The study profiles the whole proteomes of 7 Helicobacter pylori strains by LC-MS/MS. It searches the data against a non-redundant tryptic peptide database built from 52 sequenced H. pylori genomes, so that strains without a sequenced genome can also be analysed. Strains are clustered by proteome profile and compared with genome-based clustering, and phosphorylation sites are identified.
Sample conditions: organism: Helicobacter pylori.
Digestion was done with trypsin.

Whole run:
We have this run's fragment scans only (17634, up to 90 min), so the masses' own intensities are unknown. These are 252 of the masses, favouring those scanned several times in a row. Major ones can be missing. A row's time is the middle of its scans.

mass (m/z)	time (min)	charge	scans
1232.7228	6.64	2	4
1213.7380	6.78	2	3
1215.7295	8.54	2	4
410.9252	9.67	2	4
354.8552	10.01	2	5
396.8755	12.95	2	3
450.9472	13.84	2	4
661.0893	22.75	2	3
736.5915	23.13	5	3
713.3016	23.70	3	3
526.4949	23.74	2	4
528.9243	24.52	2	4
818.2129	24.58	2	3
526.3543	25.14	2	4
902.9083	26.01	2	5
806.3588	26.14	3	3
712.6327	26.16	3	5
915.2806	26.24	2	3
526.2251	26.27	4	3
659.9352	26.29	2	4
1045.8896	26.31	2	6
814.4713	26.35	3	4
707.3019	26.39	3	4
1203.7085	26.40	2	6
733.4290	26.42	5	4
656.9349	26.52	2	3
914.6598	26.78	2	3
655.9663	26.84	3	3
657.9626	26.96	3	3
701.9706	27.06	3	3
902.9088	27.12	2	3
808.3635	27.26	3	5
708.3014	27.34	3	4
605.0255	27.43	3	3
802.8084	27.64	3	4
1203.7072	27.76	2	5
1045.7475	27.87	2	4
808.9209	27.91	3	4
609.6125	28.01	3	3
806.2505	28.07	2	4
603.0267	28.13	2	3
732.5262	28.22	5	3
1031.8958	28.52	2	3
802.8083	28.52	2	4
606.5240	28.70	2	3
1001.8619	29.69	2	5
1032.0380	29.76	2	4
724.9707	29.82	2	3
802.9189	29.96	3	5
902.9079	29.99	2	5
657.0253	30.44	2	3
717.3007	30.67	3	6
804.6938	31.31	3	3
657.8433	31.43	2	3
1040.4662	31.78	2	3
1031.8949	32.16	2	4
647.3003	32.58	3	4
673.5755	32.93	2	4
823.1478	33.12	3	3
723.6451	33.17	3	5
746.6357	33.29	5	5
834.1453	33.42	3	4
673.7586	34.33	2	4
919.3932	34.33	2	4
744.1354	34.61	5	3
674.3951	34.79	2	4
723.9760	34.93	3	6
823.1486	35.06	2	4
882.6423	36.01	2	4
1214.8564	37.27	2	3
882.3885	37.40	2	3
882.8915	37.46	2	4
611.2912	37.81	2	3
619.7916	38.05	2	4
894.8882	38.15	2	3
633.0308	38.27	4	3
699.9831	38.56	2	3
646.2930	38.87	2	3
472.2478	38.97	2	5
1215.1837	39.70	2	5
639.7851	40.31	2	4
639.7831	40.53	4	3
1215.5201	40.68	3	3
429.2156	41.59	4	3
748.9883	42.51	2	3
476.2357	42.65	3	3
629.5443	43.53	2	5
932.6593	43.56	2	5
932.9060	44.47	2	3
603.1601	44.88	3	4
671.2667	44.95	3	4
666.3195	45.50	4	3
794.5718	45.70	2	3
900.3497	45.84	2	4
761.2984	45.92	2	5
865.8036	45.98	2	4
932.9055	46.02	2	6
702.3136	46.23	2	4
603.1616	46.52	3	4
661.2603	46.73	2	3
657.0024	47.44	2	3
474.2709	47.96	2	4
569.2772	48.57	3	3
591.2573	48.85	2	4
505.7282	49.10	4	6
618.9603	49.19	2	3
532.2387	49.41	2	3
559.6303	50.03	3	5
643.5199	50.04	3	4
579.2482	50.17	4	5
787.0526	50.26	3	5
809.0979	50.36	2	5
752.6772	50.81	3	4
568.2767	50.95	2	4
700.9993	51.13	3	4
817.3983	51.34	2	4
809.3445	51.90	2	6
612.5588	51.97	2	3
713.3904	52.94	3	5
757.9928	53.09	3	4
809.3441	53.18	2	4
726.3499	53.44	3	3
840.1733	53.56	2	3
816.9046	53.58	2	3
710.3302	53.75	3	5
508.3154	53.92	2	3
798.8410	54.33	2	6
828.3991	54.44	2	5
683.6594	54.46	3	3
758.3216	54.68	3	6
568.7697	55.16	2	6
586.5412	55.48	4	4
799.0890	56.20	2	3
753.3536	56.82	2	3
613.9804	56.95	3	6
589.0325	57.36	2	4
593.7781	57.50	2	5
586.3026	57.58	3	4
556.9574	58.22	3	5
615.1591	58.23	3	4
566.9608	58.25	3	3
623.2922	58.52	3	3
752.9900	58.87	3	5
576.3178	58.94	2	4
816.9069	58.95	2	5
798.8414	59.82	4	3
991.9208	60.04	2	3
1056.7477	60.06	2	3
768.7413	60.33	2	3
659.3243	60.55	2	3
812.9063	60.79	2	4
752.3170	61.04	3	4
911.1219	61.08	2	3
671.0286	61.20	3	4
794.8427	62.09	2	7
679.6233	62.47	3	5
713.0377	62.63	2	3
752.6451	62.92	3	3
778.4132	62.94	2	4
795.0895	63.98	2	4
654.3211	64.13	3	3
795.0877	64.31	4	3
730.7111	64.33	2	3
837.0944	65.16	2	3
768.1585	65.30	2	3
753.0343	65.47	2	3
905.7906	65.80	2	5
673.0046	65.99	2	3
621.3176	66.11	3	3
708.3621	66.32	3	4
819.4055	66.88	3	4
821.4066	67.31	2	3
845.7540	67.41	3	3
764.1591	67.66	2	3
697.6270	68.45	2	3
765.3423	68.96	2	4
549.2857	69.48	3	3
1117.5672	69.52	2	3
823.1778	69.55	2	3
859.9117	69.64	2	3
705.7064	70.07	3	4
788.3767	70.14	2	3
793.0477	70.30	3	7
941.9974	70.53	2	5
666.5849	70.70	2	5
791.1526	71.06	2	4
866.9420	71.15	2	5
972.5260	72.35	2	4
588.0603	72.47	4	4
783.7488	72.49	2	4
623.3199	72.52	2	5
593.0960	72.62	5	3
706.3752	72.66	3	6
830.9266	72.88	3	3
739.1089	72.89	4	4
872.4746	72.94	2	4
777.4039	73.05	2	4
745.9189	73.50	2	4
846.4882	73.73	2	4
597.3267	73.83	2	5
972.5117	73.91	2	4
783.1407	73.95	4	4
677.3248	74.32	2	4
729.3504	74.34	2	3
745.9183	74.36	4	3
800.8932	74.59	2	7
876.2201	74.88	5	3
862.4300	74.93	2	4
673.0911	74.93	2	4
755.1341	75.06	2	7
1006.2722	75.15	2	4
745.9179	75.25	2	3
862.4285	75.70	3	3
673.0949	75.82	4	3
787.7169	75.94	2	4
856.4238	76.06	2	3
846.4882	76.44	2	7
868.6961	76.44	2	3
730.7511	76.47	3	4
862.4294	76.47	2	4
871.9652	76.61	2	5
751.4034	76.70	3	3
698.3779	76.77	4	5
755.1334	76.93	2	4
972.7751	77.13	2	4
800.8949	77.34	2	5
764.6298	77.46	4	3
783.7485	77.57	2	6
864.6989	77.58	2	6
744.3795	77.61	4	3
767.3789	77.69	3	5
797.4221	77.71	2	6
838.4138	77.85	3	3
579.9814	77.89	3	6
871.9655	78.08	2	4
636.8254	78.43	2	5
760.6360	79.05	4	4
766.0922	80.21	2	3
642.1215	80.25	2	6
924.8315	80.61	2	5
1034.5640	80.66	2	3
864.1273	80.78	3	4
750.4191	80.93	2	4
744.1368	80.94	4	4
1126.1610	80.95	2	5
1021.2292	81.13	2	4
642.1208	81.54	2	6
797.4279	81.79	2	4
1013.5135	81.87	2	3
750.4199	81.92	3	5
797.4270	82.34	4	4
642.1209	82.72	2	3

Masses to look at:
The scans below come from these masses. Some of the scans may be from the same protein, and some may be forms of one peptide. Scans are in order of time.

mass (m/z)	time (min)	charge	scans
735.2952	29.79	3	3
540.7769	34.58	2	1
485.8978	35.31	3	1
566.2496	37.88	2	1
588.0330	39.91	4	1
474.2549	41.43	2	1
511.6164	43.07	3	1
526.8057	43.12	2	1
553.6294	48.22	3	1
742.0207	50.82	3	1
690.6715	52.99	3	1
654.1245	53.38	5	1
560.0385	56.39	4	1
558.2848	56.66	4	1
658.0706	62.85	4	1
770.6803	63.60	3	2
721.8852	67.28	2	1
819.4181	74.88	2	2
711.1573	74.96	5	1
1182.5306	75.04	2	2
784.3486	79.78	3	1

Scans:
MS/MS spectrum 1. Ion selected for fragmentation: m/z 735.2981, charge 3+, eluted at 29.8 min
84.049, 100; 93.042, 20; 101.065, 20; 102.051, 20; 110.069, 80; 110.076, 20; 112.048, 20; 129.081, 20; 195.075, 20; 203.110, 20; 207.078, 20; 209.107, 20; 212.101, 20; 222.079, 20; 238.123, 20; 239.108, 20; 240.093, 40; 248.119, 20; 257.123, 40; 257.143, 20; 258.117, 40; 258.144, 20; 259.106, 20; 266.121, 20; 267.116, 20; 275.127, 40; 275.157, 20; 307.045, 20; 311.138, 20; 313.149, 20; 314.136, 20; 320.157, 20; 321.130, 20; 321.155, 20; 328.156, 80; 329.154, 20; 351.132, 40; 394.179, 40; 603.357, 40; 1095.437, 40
Fragment ions: no ion series assigned
Possible peptides: no confident match

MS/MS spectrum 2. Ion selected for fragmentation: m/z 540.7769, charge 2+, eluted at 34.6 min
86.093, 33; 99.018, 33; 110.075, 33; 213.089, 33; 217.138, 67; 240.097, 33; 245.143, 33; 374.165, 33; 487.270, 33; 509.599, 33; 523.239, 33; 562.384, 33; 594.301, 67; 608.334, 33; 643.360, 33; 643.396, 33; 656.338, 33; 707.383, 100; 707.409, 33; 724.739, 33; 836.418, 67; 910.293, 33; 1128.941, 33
Fragment ions: no ion series assigned
Possible peptides:
1) DTPFM(+15.99)VQVK, 0.60

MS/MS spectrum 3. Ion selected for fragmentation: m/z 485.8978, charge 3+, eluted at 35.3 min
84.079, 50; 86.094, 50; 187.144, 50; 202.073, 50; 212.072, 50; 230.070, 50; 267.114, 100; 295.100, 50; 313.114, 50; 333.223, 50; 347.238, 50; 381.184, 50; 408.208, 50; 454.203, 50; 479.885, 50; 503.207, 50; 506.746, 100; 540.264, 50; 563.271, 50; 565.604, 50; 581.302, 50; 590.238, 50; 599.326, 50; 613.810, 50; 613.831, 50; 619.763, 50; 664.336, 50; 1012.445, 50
Fragment ions:
- immonium K-NH3, 84.079
- immonium L/I, 86.094
- b2-H2O, 212.072
- b2, 230.070
- b3-H2O, 313.114
- y3, 347.238
- p-H2O+++, 479.885
- y8++, 506.746
- y9++, 563.271
- y5-H2O, 581.302
- b5-NH3, 590.238
- y5, 599.326
- y10++, 613.810
- y8, 1012.445
Possible peptides:
1) DNTIYSYHDSIK, 0.90

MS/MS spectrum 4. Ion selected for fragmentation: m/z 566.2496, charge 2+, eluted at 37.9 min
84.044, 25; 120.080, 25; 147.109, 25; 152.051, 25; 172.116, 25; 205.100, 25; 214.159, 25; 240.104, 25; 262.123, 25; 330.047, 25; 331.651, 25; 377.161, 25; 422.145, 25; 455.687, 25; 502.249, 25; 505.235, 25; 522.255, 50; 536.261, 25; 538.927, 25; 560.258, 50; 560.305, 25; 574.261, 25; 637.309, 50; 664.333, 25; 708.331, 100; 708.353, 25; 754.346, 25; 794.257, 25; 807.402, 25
Fragment ions: no ion series assigned
Possible peptides: no reliable match

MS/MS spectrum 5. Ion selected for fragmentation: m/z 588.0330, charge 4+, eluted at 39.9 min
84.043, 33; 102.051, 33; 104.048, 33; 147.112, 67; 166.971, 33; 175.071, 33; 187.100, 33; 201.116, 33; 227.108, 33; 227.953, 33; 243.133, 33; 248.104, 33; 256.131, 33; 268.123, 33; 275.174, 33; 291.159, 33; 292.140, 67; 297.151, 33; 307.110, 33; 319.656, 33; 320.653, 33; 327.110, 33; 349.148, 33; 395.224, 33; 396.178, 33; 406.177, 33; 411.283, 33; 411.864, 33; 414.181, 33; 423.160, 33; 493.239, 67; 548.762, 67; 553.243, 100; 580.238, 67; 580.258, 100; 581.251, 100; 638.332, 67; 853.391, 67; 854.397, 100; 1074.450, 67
Fragment ions:
- immonium E-H2O, 84.043
- y1, 147.112
- b5-H2O++, 268.123
- y3, 291.159
- b3-H2O, 292.140
- y4, 406.177
- y5, 493.239
- b11++, 548.762
- b5, 553.243
- y6, 580.258
- y9, 853.391
Possible peptides:
1) ATHENIASSQGMAVVSSVSSDGSK, 0.90

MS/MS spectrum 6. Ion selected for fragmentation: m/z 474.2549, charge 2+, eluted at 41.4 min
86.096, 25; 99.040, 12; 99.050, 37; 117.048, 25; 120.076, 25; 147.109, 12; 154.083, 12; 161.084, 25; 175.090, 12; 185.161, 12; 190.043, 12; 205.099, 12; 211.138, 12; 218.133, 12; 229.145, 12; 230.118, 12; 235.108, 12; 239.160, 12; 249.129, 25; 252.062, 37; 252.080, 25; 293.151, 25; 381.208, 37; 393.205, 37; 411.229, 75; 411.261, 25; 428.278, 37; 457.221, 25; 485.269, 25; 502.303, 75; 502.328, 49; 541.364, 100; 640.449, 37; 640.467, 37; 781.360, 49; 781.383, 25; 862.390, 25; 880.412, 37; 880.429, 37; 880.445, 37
Fragment ions: no ion series assigned
Possible peptides: unidentified

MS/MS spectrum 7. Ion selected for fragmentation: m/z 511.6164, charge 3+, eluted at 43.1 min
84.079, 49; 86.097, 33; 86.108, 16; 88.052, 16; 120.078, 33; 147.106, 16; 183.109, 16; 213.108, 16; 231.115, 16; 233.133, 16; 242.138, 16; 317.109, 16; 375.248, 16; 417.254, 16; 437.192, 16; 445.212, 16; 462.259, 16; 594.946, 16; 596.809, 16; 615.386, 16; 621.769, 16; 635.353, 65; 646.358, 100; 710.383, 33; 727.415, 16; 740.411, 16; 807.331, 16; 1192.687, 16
Fragment ions:
- immonium K-NH3, 84.079
- immonium L/I, 86.097
- internal SDN, 317.109
- y10++, 596.809
- y5, 635.353
- y11++, 646.358
- y12++, 710.383
Possible peptides:
1) IQVSDNLKPYIDK, 0.90

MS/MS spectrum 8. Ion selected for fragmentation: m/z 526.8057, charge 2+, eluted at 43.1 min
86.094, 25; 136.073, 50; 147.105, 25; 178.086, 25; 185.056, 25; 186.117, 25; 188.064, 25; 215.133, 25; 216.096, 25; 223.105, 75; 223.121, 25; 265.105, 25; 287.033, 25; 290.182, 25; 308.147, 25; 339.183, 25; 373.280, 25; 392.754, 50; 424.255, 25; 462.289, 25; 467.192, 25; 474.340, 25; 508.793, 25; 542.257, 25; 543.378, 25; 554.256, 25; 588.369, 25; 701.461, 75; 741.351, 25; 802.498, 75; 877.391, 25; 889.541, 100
Fragment ions:
- immonium L/I, 86.094
- immonium Y, 136.073
- internal NT, 216.096
- a2, 223.105
- y3, 373.280
- y7-H2O++, 392.754
- y4, 474.340
- y5, 588.369
- y6, 701.461
- y7, 802.498
- y8, 889.541
Possible peptides:
1) YSTLNTLIK, 0.75
2) YSTLTNLIK, 0.20

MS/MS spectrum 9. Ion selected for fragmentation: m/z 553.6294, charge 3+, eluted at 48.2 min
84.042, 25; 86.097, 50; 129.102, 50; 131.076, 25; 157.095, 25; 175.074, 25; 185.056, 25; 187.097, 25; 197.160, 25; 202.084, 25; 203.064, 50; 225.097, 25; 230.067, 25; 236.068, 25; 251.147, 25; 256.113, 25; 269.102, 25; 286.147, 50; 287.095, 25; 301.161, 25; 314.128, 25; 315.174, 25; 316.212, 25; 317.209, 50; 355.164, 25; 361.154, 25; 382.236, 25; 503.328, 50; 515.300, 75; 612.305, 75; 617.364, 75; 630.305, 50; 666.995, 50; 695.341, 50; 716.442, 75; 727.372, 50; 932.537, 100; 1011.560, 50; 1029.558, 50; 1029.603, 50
Fragment ions:
- immonium L/I, 86.097
- y1-H2O, 129.102
- internal GV, 157.095
- a2, 175.074
- b2-H2O, 185.056
- internal NS, 202.084
- b2, 203.064
- internal DIG, 286.147
- internal GVGT, 315.174
- y3, 317.209
- b4-H2O, 355.164
- y5, 503.328
- y10++, 515.300
- b7-H2O, 612.305
- y6, 617.364
- b7, 630.305
- y7, 716.442
- b8, 727.372
- y9, 932.537
- y10-H2O, 1011.560
- y10, 1029.558
Possible peptides:
1) SDIGVGTPSEVNSVLGK, 0.90

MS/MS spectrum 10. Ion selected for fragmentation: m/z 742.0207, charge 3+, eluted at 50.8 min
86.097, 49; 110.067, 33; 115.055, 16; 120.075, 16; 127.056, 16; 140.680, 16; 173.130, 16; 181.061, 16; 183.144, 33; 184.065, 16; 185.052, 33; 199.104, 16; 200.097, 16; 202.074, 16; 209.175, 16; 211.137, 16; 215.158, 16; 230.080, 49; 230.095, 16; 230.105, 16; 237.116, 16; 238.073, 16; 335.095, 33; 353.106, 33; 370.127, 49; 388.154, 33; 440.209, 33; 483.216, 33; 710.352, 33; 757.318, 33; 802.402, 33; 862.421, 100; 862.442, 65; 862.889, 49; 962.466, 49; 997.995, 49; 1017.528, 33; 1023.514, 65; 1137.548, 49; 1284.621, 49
Fragment ions:
- immonium L/I, 86.097
- internal GG, 115.055
- b2, 230.080
- b4-H2O, 370.127
- b4, 388.154
- b5-H2O, 483.216
- y5, 710.352
- y13++, 757.318
- y15++, 862.421
- y17++, 962.466
- y18++, 997.995
- y8, 1023.514
- y9, 1137.548
- y10, 1284.621
Possible peptides:
1) NN(+0.98)ASLPLGGDFNPTDRDYEK, 0.45
2) N(+0.98)NASLPLGGDFNPTDRDYEK, 0.45

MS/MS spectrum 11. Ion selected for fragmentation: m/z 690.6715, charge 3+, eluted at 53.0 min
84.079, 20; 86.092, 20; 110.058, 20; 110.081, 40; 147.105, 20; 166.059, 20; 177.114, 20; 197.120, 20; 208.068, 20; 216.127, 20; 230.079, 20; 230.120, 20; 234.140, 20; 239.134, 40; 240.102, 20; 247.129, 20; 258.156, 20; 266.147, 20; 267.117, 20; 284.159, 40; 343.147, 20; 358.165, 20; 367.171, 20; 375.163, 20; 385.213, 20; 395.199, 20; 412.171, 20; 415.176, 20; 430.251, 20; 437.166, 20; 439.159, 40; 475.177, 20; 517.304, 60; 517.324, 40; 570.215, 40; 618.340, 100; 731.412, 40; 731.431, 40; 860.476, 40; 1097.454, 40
Fragment ions:
- immonium K-NH3, 84.079
- y2-H2O, 216.127
- y2, 234.140
- internal SPV-H2O, 266.147
- internal SPV, 284.159
- internal DLE, 358.165
- b3-CH4SO, 375.163
- internal TSPV, 385.213
- y4, 430.251
- b3, 439.159
- y5, 517.304
- b4, 570.215
- y6, 618.340
- y7, 731.431
- y8, 860.476
- b9, 1097.454
Possible peptides:
1) M(+15.99)QYMGQLNDLEITSPVSK, 0.90
2) MQYM(+15.99)GQLNDLEITSPVSK, 0.10

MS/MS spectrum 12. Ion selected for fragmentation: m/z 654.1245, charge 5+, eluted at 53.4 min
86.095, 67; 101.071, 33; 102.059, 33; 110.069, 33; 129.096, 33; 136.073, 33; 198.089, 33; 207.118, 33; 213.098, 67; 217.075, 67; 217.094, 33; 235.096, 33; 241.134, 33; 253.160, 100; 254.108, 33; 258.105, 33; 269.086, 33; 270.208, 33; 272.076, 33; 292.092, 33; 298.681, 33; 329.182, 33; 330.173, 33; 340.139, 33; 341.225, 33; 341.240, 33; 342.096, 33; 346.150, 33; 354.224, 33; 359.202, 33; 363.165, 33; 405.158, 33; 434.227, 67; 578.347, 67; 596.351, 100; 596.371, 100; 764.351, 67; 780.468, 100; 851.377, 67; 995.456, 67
Fragment ions:
- immonium L/I, 86.095
- immonium Q, 101.071
- immonium H, 110.069
- b2-NH3, 253.160
- b5++, 298.681
- internal DTL, 330.173
- y3-NH3, 346.150
- y4, 434.227
- b5-H2O, 578.347
- b5, 596.351
- y7, 764.351
- b7, 780.468
- y8, 851.377
Possible peptides:
1) IRPQTIAAEDTLHDM(+15.99)GIFSITSSDSQAMGR selected as M+2, 0.55

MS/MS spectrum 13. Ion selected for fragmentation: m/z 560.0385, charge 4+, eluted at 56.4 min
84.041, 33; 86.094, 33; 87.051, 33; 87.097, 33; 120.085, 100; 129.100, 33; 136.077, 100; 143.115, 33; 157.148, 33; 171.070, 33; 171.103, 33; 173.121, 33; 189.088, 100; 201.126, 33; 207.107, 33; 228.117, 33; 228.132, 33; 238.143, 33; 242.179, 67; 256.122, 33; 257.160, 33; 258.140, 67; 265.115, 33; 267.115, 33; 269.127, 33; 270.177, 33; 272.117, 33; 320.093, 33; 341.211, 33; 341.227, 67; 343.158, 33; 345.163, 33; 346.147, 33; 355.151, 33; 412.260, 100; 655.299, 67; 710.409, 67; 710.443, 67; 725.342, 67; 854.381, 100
Fragment ions:
- immonium E-H2O, 84.041
- immonium L/I, 86.094
- y1-H2O, 129.100
- immonium Y, 136.077
- a1, 143.115
- internal TS, 189.088
- internal IN, 228.132
- a2, 242.179
- y2-H2O, 257.160
- y2-NH3, 258.140
- internal YT, 265.115
- b2, 270.177
- b3, 341.211
- b4, 412.260
- y12-H2O++, 655.299
- b7, 710.409
- y6, 725.342
- y7, 854.381
Possible peptides:
1) (+57.02)-LVAAINAVTSETGVEAYTDQK, 0.40

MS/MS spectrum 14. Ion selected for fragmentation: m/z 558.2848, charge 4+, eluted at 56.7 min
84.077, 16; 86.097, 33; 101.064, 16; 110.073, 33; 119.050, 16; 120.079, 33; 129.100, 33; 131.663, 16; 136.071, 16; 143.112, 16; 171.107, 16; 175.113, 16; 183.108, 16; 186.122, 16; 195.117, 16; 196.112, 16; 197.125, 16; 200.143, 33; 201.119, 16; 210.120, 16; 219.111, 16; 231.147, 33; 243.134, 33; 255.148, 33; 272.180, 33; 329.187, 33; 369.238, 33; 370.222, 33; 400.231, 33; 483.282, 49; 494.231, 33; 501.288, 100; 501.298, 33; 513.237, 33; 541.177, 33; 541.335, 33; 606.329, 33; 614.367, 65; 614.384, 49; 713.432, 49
Fragment ions:
- immonium L/I, 86.097
- immonium F, 120.079
- y1, 175.113
- y2-NH3, 255.148
- y2, 272.180
- y3, 329.187
- y4, 400.231
- y5-H2O, 483.282
- y5, 501.288
- y6, 614.367
- y7, 713.432
Possible peptides:
1) QTTAFGAPVWDDNNVITAGPR, 0.90

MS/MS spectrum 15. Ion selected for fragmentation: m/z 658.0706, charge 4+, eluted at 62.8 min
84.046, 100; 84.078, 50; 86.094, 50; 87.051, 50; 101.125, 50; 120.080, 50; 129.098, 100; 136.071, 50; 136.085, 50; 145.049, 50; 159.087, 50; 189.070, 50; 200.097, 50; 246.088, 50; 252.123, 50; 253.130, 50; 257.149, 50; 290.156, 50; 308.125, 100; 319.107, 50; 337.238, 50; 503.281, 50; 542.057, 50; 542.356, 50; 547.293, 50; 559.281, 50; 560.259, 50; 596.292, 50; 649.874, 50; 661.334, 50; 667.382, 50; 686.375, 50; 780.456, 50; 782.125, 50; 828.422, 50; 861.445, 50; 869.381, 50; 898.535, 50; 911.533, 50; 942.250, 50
Fragment ions: no ion series assigned
Possible peptides: no reliable match

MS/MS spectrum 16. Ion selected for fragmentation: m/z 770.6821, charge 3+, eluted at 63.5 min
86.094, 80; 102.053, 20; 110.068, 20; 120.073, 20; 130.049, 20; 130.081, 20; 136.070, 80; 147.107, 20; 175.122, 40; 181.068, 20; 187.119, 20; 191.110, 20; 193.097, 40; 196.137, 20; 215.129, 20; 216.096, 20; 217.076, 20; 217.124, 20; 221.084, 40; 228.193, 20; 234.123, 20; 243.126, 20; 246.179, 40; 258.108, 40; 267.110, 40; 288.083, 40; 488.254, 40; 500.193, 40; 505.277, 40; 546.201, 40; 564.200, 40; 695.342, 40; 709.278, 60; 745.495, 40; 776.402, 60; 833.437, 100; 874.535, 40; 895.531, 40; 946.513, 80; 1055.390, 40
Fragment ions:
- immonium L/I, 86.094
- a1, 102.053
- y1, 147.107
- internal SAG, 216.096
- a2, 217.076
- y2, 246.179
- internal GEA, 258.108
- internal DDG, 288.083
- y4-NH3, 488.254
- y4, 505.277
- b5-H2O, 546.201
- b5, 564.200
- b6-H2O, 709.278
- y7, 776.402
- y8, 833.437
- y9, 946.513
- b10-H2O, 1055.390
Possible peptides:
1) EDDGFYMSAGYQIGEAAQMVK, 0.90

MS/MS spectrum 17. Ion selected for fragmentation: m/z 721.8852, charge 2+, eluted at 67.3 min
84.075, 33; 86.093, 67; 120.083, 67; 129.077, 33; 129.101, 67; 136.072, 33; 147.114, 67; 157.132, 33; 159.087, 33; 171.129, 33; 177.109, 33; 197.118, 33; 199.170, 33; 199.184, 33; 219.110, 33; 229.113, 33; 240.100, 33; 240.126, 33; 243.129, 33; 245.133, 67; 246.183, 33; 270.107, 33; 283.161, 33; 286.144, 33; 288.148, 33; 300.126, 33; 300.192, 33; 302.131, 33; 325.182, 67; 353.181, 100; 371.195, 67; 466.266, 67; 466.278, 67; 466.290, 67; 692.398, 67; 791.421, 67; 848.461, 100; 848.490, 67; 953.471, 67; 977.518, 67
Fragment ions:
- y1-H2O, 129.101
- y1, 147.114
- b2, 240.100
- y2, 246.183
- internal EGV, 286.144
- a3, 325.182
- b3, 353.181
- b4, 466.266
- y7, 791.421
- y8, 848.461
- b9, 953.471
- y9, 977.518
Possible peptides:
1) (-17.03)-QQLIEGVSDLMVK, 0.99

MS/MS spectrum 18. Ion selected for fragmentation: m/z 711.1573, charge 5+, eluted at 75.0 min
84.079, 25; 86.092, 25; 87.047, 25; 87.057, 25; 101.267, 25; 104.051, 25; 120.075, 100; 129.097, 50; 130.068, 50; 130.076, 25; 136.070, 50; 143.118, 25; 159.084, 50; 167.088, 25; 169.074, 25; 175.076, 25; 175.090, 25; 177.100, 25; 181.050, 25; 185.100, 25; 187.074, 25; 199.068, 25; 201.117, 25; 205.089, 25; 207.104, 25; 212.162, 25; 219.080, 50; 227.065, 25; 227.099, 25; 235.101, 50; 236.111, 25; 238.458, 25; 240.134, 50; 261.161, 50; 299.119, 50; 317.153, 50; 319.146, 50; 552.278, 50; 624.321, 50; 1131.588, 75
Fragment ions: no ion series assigned
Possible peptides: unknown

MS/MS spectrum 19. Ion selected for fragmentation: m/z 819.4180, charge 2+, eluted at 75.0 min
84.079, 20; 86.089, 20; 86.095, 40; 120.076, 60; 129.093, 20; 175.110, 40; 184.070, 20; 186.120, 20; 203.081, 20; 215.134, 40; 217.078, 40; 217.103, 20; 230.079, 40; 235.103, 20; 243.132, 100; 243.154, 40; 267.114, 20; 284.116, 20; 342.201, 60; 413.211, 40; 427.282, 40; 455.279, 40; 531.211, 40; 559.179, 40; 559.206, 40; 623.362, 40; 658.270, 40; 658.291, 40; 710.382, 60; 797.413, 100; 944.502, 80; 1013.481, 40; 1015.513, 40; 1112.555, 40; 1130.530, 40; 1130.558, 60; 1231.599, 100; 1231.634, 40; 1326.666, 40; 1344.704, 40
Fragment ions: no ion series assigned
Possible peptides: not identified

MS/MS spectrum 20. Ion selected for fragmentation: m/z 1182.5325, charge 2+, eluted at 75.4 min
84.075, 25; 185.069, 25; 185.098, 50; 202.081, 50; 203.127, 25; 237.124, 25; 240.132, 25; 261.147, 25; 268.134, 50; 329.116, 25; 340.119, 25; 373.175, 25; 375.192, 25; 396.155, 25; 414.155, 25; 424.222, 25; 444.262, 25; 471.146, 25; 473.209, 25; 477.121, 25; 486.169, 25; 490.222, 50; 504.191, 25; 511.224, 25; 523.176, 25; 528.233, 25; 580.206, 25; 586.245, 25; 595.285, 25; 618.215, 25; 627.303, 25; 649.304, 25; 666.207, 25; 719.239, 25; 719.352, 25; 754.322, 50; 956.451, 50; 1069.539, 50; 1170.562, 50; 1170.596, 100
Fragment ions: no ion series assigned
Possible peptides: unidentified

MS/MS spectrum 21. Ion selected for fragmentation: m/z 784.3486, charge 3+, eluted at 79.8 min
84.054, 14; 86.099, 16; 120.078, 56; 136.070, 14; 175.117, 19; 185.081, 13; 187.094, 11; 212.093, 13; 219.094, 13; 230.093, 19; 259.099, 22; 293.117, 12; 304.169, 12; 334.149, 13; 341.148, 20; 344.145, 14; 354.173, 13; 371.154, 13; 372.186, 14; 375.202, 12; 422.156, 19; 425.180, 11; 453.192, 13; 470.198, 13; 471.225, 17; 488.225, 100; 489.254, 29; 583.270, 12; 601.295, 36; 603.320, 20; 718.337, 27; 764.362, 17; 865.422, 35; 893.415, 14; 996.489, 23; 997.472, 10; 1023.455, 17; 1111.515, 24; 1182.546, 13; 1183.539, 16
Fragment ions:
- immonium L/I, 86.099
- immonium F, 120.078
- y1, 175.117
- internal EE, 259.099
- internal YE, 293.117
- y2, 304.169
- internal FAD, 334.149
- b3-H2O, 341.148
- internal EEI-H2O, 354.173
- internal EEI, 372.186
- y3, 375.202
- b4-H2O, 470.198
- b4, 488.225
- b5-H2O, 583.270
- b5, 601.295
- y5, 603.320
- y6, 718.337
- b6, 764.362
- y7, 865.422
- b7, 893.415
- y8, 996.489
- y9, 1111.515
- y10, 1182.546
- y10 M+1, 1183.539
Possible peptides:
1) (+57.02)-ATEEIYEEFADMFDDLAER, 0.70

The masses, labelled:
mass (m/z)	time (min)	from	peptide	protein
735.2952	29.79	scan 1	unknown	-
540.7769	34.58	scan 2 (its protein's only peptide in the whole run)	DTPFM(+15.99)VQVK (uncertain)	cagT, if the peptide is right (rests on one peptide)
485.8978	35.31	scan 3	DNTIYSYHDSIK	a variant or close relative of DegQ family serine endoprotease (A0A293VDS8)
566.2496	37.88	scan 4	unknown	-
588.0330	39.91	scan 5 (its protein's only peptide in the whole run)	ATHENIASSQGMAVVSSVSSDGSK	tolB (rests on one peptide)
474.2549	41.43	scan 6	unknown	-
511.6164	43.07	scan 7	IQVSDNLKPYIDK	Neuraminyllactose-binding hemagglutinin (A0AB36S200)
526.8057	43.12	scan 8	YSTLNTLIK (uncertain)	babB, if the peptide is right
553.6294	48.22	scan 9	SDIGVGTPSEVNSVLGK	TonB-dependent receptor (A0A7K1P045)
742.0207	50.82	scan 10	NN(+0.98)ASLPLGGDFNPTDRDYEK (site uncertain)	Acetone carboxylase subunit alpha (A0A293S2I2)
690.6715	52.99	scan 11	M(+15.99)QYMGQLNDLEITSPVSK (site uncertain)	Hydantoinase/oxoprolinase family protein (A0A7K1P234)
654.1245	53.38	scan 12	IRPQTIAAEDTLHDM(+15.99)GIFSITSSDSQAMGR selected as M+2 (uncertain)	ureB, if the peptide is right
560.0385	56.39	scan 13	(+57.02)-LVAAINAVTSETGVEAYTDQK (only a guess)	flaA, if the peptide is right
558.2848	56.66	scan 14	QTTAFGAPVWDDNNVITAGPR	katA
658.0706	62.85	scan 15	unknown	-
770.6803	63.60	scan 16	EDDGFYMSAGYQIGEAAQMVK	babB
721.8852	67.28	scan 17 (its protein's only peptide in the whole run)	(-17.03)-QQLIEGVSDLMVK	Tautomerase (A0A086RNY5) (or a close relative) (rests on one peptide)
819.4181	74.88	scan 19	unknown	-
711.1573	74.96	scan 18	unknown	-
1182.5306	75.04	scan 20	unknown	-
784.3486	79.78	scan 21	(+57.02)-ATEEIYEEFADMFDDLAER (uncertain)	dps, if the peptide is right